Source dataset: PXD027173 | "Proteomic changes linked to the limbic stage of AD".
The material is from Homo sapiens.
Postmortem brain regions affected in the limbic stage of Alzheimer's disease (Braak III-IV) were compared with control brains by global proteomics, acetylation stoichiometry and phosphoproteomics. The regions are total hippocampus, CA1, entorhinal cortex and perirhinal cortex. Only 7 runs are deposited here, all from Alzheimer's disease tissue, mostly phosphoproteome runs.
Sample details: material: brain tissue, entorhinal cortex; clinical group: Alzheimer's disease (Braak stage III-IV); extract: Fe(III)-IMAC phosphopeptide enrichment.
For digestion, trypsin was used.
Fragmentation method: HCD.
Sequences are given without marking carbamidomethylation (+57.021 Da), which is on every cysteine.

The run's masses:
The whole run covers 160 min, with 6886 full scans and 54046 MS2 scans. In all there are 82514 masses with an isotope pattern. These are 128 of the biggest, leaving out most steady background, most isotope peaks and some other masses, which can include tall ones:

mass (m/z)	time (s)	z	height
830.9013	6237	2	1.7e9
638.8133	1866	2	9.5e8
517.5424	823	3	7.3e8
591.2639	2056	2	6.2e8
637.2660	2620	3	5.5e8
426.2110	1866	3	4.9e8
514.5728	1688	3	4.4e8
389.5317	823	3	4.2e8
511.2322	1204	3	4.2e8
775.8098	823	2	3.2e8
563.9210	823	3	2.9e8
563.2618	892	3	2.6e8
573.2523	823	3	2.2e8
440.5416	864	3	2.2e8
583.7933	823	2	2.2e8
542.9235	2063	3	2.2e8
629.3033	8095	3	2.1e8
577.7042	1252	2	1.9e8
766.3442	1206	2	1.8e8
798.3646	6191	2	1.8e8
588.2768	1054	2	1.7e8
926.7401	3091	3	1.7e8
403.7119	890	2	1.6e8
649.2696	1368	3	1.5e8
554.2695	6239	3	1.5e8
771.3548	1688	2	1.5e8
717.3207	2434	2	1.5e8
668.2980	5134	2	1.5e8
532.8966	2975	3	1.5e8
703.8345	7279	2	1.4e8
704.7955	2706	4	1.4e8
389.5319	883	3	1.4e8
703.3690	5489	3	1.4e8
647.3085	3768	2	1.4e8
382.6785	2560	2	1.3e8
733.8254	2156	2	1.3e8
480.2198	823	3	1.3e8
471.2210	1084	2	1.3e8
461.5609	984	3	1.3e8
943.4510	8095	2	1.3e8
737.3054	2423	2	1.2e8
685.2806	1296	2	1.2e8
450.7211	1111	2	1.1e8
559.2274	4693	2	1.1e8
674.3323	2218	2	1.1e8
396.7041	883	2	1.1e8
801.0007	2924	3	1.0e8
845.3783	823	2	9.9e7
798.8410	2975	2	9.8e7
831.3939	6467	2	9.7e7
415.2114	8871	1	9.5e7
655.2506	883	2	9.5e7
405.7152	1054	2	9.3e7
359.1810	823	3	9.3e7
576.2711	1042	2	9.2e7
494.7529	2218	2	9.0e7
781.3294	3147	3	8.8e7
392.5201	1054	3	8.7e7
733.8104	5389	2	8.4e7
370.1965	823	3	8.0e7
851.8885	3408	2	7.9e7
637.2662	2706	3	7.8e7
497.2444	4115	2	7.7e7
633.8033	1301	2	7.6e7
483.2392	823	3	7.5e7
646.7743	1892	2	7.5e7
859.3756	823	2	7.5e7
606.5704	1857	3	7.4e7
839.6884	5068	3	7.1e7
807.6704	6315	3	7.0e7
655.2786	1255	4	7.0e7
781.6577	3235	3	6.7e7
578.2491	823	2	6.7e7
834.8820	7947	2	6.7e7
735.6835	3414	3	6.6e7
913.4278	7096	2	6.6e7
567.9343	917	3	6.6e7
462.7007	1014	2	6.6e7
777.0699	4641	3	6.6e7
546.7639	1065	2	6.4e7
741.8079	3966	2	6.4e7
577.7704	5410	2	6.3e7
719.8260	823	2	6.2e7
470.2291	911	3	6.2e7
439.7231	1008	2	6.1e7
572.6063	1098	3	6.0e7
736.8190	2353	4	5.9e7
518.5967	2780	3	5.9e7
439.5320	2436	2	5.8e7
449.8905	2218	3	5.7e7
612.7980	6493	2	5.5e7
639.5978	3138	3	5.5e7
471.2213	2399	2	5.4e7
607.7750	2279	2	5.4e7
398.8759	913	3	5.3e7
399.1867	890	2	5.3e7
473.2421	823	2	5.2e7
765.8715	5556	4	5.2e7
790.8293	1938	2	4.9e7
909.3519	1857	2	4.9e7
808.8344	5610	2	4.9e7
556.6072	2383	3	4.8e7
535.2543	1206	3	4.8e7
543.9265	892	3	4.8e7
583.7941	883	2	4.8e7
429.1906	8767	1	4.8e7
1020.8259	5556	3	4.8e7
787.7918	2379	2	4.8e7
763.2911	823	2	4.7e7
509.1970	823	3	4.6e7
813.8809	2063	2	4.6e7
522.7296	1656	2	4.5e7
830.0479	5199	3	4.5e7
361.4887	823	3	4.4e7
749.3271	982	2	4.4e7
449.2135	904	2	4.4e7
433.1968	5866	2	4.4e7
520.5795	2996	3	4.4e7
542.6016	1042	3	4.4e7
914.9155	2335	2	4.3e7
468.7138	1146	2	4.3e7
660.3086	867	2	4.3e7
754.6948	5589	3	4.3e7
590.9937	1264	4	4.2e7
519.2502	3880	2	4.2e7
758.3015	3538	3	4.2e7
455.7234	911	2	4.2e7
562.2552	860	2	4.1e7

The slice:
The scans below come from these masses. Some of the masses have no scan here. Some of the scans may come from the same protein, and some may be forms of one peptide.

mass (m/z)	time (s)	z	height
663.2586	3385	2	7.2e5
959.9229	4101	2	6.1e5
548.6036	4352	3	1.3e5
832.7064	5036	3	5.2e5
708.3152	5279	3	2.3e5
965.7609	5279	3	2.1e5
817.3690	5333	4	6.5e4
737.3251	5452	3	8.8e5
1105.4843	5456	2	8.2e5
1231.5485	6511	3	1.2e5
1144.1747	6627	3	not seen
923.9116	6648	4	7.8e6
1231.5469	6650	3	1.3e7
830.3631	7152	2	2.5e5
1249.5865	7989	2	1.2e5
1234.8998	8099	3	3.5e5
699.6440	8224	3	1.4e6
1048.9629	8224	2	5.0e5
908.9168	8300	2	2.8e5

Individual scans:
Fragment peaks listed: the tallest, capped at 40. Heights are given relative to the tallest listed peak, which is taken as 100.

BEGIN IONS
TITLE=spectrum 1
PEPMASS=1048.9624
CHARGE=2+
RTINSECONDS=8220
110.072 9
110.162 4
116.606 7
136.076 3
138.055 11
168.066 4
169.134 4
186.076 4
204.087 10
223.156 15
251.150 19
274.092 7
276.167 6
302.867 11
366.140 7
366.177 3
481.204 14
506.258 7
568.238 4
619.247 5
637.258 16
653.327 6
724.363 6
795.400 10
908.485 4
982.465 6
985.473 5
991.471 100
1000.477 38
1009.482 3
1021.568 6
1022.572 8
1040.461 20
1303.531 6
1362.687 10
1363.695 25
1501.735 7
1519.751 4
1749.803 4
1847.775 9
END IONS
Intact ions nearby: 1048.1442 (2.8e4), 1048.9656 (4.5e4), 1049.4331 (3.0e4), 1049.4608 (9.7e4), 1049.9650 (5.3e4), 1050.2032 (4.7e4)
Rank 1: HIDDSS[+79.9663]PEDLIAAFTETR
Est. probability: 98%
Competing matches: none
From: Reticulon-3 (RTN3, O95197)
What each peak is:
276.167	y2
506.258	y4
653.327	y5
724.363	y6
795.400	y7
908.485	y8
1021.568	y9
1362.687	y12
251.150	b2
366.177	b3
481.204	b4
568.238	b5
637.258	b6-H3PO4
223.156	a2
110.072	imm H

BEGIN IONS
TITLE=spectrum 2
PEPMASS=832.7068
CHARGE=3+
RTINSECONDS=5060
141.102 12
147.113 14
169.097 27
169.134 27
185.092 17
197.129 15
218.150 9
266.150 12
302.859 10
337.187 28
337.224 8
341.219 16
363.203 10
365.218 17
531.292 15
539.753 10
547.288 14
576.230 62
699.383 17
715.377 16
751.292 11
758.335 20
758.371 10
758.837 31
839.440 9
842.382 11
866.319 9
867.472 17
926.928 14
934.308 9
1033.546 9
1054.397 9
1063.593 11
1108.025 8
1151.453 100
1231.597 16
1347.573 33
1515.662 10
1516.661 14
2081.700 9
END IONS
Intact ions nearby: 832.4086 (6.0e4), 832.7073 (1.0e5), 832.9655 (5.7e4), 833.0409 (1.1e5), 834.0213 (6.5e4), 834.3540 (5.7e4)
Rank 1: TT[+79.9663]PPPAPAPAPAPVPSTDECEDAK
Est. probability: 65%
Competing matches: T[+79.9663]TPPPAPAPAPAPVPSTDECEDAK, 25%
From: Isoform 2 of AP-3 complex subunit delta-1 (AP3D1, O14617-2)
What each peak is, assuming the first:
147.113	y1
218.150	y2
751.292	y6
866.319	y7
1054.397	y9
1151.453	y10
576.230	y10^2
1347.573	y12
1515.662	y14
758.335	y14^2
842.382	y16^2
185.092	b2-H3PO4
547.288	b6-H3PO4
715.377	b8-H3PO4
141.102	internal PA-CO
169.097	internal PA
169.134	internal PV-CO
197.129	internal PV
266.150	internal PPA
337.187	internal PAPA
363.203	internal PPPA
365.218	internal PAPV
531.292	internal PPPAPA
758.837	y14^2 iso1
1516.661	y14 iso1

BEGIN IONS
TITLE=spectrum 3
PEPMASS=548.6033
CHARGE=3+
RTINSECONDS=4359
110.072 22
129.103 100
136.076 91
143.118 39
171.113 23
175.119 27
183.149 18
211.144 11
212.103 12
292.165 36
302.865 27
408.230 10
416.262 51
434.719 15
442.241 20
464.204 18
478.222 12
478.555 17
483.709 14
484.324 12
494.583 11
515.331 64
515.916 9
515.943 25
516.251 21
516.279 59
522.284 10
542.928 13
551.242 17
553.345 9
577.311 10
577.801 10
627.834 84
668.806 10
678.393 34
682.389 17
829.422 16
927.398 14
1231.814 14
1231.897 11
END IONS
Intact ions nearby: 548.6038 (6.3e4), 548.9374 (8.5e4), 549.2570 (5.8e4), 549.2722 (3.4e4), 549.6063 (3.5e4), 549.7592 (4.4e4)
Rank 1: YKT[+79.9663]QIDHYVGIAR
Est. probability: 99%
Competing matches: none
From: Reticulon-3 (RTN3, O95197)
What each peak is:
175.119	y1
416.262	y4
515.331	y5
678.393	y6
408.230	y7^2
522.284	y9^2
292.165	b2
483.709	b7^2
577.311	y10-H2O^2
577.801	y10-NH3^2
627.834	y11-H3PO4^2
434.719	b7-H3PO4^2
516.251	b8-H3PO4^2
515.943	precursor-H3PO4^3
542.928	precursor-NH3^3
143.118	internal GI-CO
171.113	internal GI
110.072	imm H
136.076	imm Y

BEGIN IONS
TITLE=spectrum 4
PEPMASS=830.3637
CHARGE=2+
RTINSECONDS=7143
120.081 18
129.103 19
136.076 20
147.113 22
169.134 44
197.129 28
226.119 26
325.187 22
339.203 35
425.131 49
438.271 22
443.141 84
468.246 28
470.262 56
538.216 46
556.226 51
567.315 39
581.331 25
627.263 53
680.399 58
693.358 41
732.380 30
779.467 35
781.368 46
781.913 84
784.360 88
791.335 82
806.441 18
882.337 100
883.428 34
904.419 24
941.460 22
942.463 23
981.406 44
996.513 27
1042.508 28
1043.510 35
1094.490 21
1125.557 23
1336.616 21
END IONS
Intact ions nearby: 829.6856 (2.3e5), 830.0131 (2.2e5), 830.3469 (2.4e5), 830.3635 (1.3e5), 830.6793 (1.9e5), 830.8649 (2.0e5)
Rank 1: [-17.0265]-QDDTLAELPGS[+79.9663]PPEK
Est. probability: 99%
Competing matches: none
From: Reticulon-3 (RTN3, O95197)
What each peak is:
147.113	y1
470.262	y4
791.335	y7
904.419	y8
443.141	b4
556.226	b5
627.263	b6
129.103	y1-H2O
693.358	y7-H3PO4
806.441	y8-H3PO4
468.246	y9-H3PO4^2
425.131	b4-H2O
538.216	b5-H2O
781.368	precursor-H3PO4^2

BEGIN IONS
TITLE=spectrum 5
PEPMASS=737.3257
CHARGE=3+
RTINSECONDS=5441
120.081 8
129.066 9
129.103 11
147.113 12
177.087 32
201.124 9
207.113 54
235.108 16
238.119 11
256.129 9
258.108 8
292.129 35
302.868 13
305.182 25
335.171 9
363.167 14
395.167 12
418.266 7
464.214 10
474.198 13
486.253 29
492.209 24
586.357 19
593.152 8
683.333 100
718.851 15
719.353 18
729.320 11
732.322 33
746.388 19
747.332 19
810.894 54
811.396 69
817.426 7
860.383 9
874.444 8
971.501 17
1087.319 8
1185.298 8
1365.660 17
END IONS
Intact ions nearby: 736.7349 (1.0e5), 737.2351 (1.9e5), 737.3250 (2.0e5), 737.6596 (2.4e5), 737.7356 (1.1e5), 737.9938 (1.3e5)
Rank 1: SFGAEPSAPGGGGS[+79.9663]PGACPALGTK
Est. probability: 99%
Competing matches: none
From: Reticulon-3 (RTN3, O95197)
What each peak is:
147.113	y1
305.182	y3
418.266	y4
586.357	y6
746.388	y7
817.426	y8
874.444	y9
971.501	y10
486.253	y10^2
732.322	y16^2
235.108	b2
292.129	b3
363.167	b4
492.209	b5
747.332	b8
129.103	y1-H2O
201.124	y4-NH3^2
1365.660	y16-H3PO4
683.333	y16-H3PO4^2
718.851	y17-H3PO4^2
810.894	y19-H3PO4^2
474.198	b5-H2O
729.320	b8-H2O
207.113	a2
335.171	a4
464.214	a5
129.066	internal GA
238.119	internal PSA-H2O
256.129	internal PSA
258.108	internal GAE
120.081	imm F
719.353	y17-H3PO4^2 iso1
811.396	y19-H3PO4^2 iso1

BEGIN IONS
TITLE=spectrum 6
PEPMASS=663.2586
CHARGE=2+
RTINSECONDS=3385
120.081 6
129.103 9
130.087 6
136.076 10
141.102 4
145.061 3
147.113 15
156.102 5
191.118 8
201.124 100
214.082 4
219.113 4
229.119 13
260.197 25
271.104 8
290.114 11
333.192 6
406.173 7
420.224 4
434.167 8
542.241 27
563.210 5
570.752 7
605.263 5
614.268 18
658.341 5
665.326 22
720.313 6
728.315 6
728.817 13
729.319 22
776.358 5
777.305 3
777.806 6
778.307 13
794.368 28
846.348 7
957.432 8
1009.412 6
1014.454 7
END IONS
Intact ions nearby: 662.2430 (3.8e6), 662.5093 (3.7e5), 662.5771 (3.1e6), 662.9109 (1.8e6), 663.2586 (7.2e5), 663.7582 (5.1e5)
Rank 1: SGS[+79.9663]GYEGSTSWK
Est. probability: 98%
Competing matches: none
From: C-type lectin domain family 2 member L (CLEC2L, P0C7M8)
What each peak is:
147.113	y1
333.192	y2
420.224	y3
665.326	y6
794.368	y7
957.432	y8
1014.454	y9
145.061	b2
129.103	y1-H2O
130.087	y1-NH3
776.358	y7-H2O
542.241	y10-H3PO4^2
570.752	y11-H3PO4^2
214.082	b3-H3PO4
271.104	b4-H3PO4
434.167	b5-H3PO4
563.210	b6-H3PO4
614.268	precursor-H3PO4^2
136.076	imm Y

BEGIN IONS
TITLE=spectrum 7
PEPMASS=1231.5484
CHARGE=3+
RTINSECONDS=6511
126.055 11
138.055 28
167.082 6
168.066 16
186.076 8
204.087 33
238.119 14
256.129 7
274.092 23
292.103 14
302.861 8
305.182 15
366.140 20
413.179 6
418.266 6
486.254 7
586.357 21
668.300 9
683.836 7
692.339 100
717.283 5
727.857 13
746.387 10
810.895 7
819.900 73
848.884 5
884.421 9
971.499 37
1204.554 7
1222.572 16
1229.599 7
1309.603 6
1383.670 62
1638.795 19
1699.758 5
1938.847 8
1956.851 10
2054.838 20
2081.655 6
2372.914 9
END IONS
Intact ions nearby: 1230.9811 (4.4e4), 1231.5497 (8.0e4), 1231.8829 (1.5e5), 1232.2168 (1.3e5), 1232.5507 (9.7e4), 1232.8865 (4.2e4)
Rank 1: [+42.0106]-AEPSAATQSHSISSS[+79.9663]SFGAEPSAPGGGGSPGACPALGTK
Est. probability: 35%
Competing matches: [+42.0106]-AEPSAATQSHSISS[+79.9663]SSFGAEPSAPGGGGSPGACPALGTK, 25%; [+42.0106]-AEPSAATQSHSISSSS[+79.9663]FGAEPSAPGGGGSPGACPALGTK, 25%
From: Reticulon-3 (RTN3, O95197)
What each peak is, assuming the first:
305.182	y3
418.266	y4
586.357	y6
746.387	y7
971.499	y10
486.254	y10^2
1229.599	y14
1383.670	y16
692.339	y16^2
727.857	y17^2
1638.795	y19
819.900	y19^2
884.421	y20^2
1222.572	b12
1309.603	b13
2054.838	b20
810.895	y19-H2O^2
1204.554	b12-H2O
1699.758	b17-H3PO4
1956.851	b20-H3PO4
238.119	internal PSA-H2O
256.129	internal PSA
413.179	internal PGGGGS

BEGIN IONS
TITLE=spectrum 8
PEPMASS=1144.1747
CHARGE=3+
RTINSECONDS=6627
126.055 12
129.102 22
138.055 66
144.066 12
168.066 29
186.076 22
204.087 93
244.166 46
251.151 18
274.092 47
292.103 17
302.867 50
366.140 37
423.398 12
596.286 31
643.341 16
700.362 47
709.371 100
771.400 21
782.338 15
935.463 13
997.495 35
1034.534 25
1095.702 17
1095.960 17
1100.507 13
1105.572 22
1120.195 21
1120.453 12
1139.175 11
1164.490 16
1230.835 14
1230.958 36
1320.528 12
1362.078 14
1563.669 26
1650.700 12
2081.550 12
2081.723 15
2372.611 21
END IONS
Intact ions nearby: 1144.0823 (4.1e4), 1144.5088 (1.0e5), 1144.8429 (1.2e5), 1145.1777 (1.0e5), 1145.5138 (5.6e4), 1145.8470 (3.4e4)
Rank 1: NSTLANY[+79.9663]LYWYVIVECEDQDTQQRDPK with an M+2 precursor
Est. probability: 20%
Competing matches: NSTLANYLY[+79.9663]WYVIVECEDQDTQQRDPK with an M+2 precursor, 15%; NS[+79.9663]TLANYLYWYVIVECEDQDTQQRDPK with an M+2 precursor, 5%; NSTLANYLYWYVIVECEDQDT[+79.9663]QQRDPK with an M+2 precursor, 5%
From: Phosphatidylinositol 3-kinase catalytic subunit type 3 (PIK3C3, Q8NEB9), if the peptide is right
What each peak is, assuming the first:
244.166	y2
643.341	y5
771.400	y6
1563.669	y24^2
1120.453	b9

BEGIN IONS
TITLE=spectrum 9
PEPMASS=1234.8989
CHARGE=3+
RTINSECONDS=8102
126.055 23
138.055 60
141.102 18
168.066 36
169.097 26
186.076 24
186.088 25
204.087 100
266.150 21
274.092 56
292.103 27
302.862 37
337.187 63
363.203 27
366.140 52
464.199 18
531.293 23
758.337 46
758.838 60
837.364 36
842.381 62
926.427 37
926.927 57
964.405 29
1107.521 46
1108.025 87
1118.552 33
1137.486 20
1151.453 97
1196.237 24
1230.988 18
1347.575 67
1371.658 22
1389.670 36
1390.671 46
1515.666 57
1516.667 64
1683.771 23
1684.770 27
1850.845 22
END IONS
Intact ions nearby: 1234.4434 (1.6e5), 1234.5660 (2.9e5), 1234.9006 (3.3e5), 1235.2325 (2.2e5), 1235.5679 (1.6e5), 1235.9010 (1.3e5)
Rank 1: KAEDLDFWLS[+79.9663]TTPPPAPAPAPAPVPSTDECEDAK with an M+2 precursor
Est. probability: 30%
Competing matches: KAEDLDFWLSTT[+79.9663]PPPAPAPAPAPVPSTDECEDAK with an M+2 precursor, 25%; KAEDLDFWLST[+79.9663]TPPPAPAPAPAPVPSTDECEDAK with an M+2 precursor, 5%
From: Isoform 2 of AP-3 complex subunit delta-1 (AP3D1, O14617-2), if the peptide is right
What each peak is, assuming the first:
1151.453	y10
1347.575	y12
1515.666	y14
758.337	y14^2
842.381	y16^2
926.427	y18^2
1107.521	y22^2
1118.552	b9
1684.770	b31^2
1389.670	b12-H3PO4
1850.845	precursor^2
266.150	internal PPA
337.187	internal PAPA
363.203	internal PPPA
531.293	internal PPPAPA
758.838	y14^2 iso1
926.927	y18^2 iso1
1108.025	y22^2 iso1
1390.671	b12-H3PO4 iso1
1516.667	y14 iso1

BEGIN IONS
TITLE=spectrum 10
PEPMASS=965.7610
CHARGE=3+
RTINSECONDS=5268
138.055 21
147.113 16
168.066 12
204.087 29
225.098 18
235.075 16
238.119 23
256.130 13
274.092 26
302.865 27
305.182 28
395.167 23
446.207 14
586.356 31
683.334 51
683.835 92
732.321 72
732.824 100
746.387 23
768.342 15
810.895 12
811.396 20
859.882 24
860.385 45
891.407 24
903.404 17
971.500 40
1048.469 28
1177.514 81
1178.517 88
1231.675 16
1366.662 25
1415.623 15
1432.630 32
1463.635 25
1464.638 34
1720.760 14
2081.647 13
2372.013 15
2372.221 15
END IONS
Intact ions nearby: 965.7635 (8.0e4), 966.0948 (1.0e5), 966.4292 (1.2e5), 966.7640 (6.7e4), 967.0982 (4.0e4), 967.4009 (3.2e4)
Compared with scan 5, the neutral mass is about 685.31 Da heavier. Recurring here: scan 5's y1, y3, y6, y7, y10 and y16^2. Shifted by that mass: that scan's b4 to 1048.469 (b11 here), b5 to 1177.514 (b12 here), b8 to 1432.630 (b15 here).
Rank 1: SHSISSSSFGAEPSAPGGGGS[+79.9663]PGACPALGTK
Est. probability: 90%
Competing matches: none
From: Reticulon-3 (RTN3, O95197)
What each peak is:
147.113	y1
305.182	y3
586.356	y6
746.387	y7
971.500	y10
1463.635	y16
732.321	y16^2
859.882	y19^2
225.098	b2
1048.469	b11
1177.514	b12
1432.630	b15
683.334	y16-H3PO4^2
810.895	y19-H3PO4^2
238.119	internal PSA-H2O
256.130	internal PSA
732.824	y16^2 iso1
811.396	y19-H3PO4^2 iso1
860.385	y19^2 iso1
1178.517	b12 iso1
1464.638	y16 iso1

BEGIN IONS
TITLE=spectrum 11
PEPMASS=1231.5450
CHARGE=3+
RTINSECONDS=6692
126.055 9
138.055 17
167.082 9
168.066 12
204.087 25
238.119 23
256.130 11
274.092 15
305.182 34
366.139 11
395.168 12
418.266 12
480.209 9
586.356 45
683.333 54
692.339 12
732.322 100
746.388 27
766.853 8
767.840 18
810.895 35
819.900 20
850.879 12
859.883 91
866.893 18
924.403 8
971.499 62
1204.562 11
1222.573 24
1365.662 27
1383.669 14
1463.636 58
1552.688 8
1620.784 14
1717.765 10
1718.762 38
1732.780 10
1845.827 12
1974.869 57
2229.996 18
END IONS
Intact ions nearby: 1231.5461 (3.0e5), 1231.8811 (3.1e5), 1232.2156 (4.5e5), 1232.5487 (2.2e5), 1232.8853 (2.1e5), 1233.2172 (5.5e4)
Against scan 10, the neutral mass is about 797.35 Da heavier. Shared peaks include that scan's y3, y6, y7, y10, y16, y16^2 and y19^2. Shifted by that mass: scan 10's b11 to 1845.827 (b19 here), b12 to 1974.869 (b20 here), b15 to 2229.996 (b23 here).
Rank 1: [+42.0106]-AEPSAATQSHSISSSSFGAEPSAPGGGGS[+79.9663]PGACPALGTK
Est. probability: 90%
Competing matches: none
From: Reticulon-3 (RTN3, O95197)
What each peak is:
305.182	y3
418.266	y4
586.356	y6
746.388	y7
971.499	y10
1463.636	y16
732.322	y16^2
767.840	y17^2
1718.762	y19
859.883	y19^2
924.403	y20^2
1222.573	b12
1717.765	b17
1845.827	b19
1974.869	b20
2229.996	b23
1365.662	y16-H3PO4
683.333	y16-H3PO4^2
1620.784	y19-H3PO4
810.895	y19-H3PO4^2
480.209	b5-H2O
1204.562	b12-H2O
1552.688	b16-H2O
850.879	b17-NH3^2
238.119	internal PSA-H2O
256.130	internal PSA

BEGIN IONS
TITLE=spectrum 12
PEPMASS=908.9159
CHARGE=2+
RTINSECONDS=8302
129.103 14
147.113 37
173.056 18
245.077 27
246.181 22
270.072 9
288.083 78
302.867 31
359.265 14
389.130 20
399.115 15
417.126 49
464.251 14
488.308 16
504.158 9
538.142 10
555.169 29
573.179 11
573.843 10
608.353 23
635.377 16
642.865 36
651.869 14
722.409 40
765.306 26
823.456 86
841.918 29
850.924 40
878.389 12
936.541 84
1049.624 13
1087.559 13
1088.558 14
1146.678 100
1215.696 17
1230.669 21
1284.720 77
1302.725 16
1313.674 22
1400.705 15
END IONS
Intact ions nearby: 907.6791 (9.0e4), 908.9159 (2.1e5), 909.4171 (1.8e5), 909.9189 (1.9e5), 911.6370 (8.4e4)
Rank 1: DGDESS[+79.9663]PILTSFELVK
Est. probability: 99%
Competing matches: none
From: Phosphatidylinositol 3-kinase catalytic subunit type 3 (PIK3C3, Q8NEB9)
What each peak is:
147.113	y1
246.181	y2
359.265	y3
488.308	y4
635.377	y5
722.409	y6
823.456	y7
936.541	y8
1049.624	y9
1146.678	y10
573.843	y10^2
1313.674	y11
1400.705	y12
173.056	b2
288.083	b3
417.126	b4
504.158	b5
129.103	y1-H2O
1215.696	y11-H3PO4
608.353	y11-H3PO4^2
1302.725	y12-H3PO4
651.869	y12-H3PO4^2
270.072	b3-H2O
399.115	b4-H2O
573.179	b6-H3PO4
389.130	a4
245.077	internal DE

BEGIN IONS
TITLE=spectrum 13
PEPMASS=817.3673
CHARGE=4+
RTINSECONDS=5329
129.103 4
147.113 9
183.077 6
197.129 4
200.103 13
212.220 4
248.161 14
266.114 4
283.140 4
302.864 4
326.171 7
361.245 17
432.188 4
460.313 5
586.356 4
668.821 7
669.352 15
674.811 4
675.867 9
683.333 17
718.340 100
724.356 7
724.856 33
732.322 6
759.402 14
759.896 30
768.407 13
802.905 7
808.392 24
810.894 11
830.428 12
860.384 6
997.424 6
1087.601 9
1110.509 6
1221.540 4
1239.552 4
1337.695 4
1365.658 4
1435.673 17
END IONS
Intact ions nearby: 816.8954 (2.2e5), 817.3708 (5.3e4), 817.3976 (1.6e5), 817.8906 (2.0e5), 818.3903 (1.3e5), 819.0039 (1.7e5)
Relative to scan 10, this peptide measures about 371.18 Da heavier. The peaks in common include that scan's y1, y6 and y16^2.
Rank 1: AATQSHSISSSSFGAEPSAPGGGGS[+79.9663]PGACPALGTK
Est. probability: 60%
Competing matches: none
From: Reticulon-3 (RTN3, O95197), if the peptide is right
What each peak is:
147.113	y1
248.161	y2
586.356	y6
732.322	y16^2
674.811	b14^2
129.103	y1-H2O
1365.658	y16-H3PO4
683.333	y16-H3PO4^2
810.894	y19-H3PO4^2

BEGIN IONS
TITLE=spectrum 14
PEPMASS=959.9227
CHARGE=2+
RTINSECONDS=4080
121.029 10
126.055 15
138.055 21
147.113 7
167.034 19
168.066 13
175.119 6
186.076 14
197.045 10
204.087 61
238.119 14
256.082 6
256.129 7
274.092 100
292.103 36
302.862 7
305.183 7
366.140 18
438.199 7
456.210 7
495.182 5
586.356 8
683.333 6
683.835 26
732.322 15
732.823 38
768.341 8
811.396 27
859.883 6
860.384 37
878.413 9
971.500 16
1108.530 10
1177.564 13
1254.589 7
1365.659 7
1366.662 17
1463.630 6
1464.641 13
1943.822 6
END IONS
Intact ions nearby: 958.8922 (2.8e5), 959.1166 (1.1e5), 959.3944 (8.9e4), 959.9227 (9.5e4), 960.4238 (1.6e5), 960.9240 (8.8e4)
Relative to scan 5, this peptide measures about 291.12 Da lighter. The peaks in common include that scan's y1, y3, y6, y10 and y16^2. Shifted by that mass: scan 5's b8 to 456.210 (b5 here).
Rank 1: AEPSAPGGGGS[+79.9663]PGACPALGTK
Est. probability: 90%
Competing matches: none
From: Reticulon-3 (RTN3, O95197)
What each peak is:
147.113	y1
305.183	y3
586.356	y6
971.500	y10
1463.630	y16
732.322	y16^2
859.883	y19^2
456.210	b5
1365.659	y16-H3PO4
683.333	y16-H3PO4^2
438.199	b5-H2O

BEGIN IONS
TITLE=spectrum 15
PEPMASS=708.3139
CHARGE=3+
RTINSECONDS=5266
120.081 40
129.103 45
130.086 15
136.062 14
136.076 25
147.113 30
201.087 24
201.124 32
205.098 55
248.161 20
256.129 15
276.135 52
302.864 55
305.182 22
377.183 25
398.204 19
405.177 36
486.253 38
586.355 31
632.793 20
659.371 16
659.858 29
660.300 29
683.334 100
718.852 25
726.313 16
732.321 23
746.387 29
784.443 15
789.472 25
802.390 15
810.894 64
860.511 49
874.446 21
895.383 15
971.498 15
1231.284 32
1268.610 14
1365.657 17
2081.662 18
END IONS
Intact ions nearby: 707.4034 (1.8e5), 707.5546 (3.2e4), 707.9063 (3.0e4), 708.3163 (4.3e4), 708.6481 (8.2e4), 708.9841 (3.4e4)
Against scan 5, this peptide measures about 87.04 Da lighter. Recurring here: scan 5's y1, y3, y6, y7, y9, y10, y10^2 and y16^2. Shifted by that mass: that scan's b3 to 205.098 (b2 here), b4 to 276.135 (b3 here), b5 to 405.177 (b4 here), b8 to 660.300 (b7 here).
Rank 1: FGAEPSAPGGGGS[+79.9663]PGACPALGTK
Est. probability: 99%
Competing matches: none
From: Reticulon-3 (RTN3, O95197)
What each peak is:
147.113	y1
248.161	y2
305.182	y3
586.355	y6
746.387	y7
874.446	y9
971.498	y10
486.253	y10^2
732.321	y16^2
205.098	b2
276.135	b3
405.177	b4
660.300	b7
129.103	y1-H2O
130.086	y1-NH3
201.124	y4-NH3^2
1268.610	y15-H3PO4
1365.657	y16-H3PO4
683.334	y16-H3PO4^2
718.852	y17-H3PO4^2
810.894	y19-H3PO4^2
377.183	a4
201.087	internal AE
256.129	internal PSA
120.081	imm F

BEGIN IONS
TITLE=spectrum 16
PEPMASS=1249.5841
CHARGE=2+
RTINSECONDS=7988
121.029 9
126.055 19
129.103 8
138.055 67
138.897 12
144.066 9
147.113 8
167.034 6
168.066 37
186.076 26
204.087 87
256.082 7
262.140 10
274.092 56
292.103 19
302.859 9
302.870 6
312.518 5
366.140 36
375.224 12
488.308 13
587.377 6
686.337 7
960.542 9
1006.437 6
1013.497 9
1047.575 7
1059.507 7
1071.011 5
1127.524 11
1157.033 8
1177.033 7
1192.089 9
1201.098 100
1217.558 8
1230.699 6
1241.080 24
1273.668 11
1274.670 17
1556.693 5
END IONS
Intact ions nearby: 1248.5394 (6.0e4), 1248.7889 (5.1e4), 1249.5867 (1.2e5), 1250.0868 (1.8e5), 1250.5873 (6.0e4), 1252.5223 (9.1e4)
Rank 1: VSGDDVIEKDS[+79.9663]PESPFEVIIDK
Est. probability: 90%
Competing matches: none
From: Reticulon-3 (RTN3, O95197)
What each peak is:
147.113	y1
262.140	y2
375.224	y3
488.308	y4
587.377	y5
960.542	y8
1047.575	y9
1273.668	y11
686.337	b7
129.103	y1-H2O
1127.524	b11-H3PO4
1013.497	b19-H3PO4^2
1241.080	precursor-NH3^2
1274.670	y11 iso1

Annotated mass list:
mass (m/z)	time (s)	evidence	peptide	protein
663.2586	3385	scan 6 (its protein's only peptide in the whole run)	SGS[+79.9663]GYEGSTSWK	CLEC2L (rests on one peptide)
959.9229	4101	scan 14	AEPSAPGGGGS[+79.9663]PGACPALGTK	RTN3
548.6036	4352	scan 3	YKT[+79.9663]QIDHYVGIAR	RTN3
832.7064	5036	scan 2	TT[+79.9663]PPPAPAPAPAPVPSTDECEDAK (site uncertain)	AP3D1
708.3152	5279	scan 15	FGAEPSAPGGGGS[+79.9663]PGACPALGTK	RTN3
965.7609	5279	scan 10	SHSISSSSFGAEPSAPGGGGS[+79.9663]PGACPALGTK	RTN3
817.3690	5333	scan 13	AATQSHSISSSSFGAEPSAPGGGGS[+79.9663]PGACPALGTK (uncertain)	RTN3, if the peptide is right
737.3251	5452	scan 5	SFGAEPSAPGGGGS[+79.9663]PGACPALGTK	RTN3
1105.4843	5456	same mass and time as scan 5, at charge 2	SFGAEPSAPGGGGS[+79.9663]PGACPALGTK	RTN3
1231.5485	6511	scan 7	[+42.0106]-AEPSAATQSHSISSS[+79.9663]SFGAEPSAPGGGGSPGACPALGTK (site uncertain)	RTN3
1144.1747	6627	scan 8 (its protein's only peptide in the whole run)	NSTLANY[+79.9663]LYWYVIVECEDQDTQQRDPK with an M+2 precursor (only a guess)	PIK3C3, if the peptide is right (rests on one peptide)
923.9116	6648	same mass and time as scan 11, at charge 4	[+42.0106]-AEPSAATQSHSISSSSFGAEPSAPGGGGS[+79.9663]PGACPALGTK	RTN3
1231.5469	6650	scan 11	[+42.0106]-AEPSAATQSHSISSSSFGAEPSAPGGGGS[+79.9663]PGACPALGTK	RTN3
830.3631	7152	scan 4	[-17.0265]-QDDTLAELPGS[+79.9663]PPEK	RTN3
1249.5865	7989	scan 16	VSGDDVIEKDS[+79.9663]PESPFEVIIDK	RTN3
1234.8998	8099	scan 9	KAEDLDFWLS[+79.9663]TTPPPAPAPAPAPVPSTDECEDAK with an M+2 precursor (only a guess)	AP3D1, if the peptide is right
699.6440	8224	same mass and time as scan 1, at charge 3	HIDDSS[+79.9663]PEDLIAAFTETR	RTN3
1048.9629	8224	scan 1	HIDDSS[+79.9663]PEDLIAAFTETR	RTN3
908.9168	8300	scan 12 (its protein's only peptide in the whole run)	DGDESS[+79.9663]PILTSFELVK	PIK3C3 (rests on one peptide)

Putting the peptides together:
- Scans 1, 3, 4, 5, 7, 10, 11, 14, 15 and 16: 9 peptides of Reticulon-3 (RTN3, O95197). These scans cover residues 2-40, 233-254, 443-457, 645-662 and 997-1009 of its 1032 residues. Scan 13 may belong here too.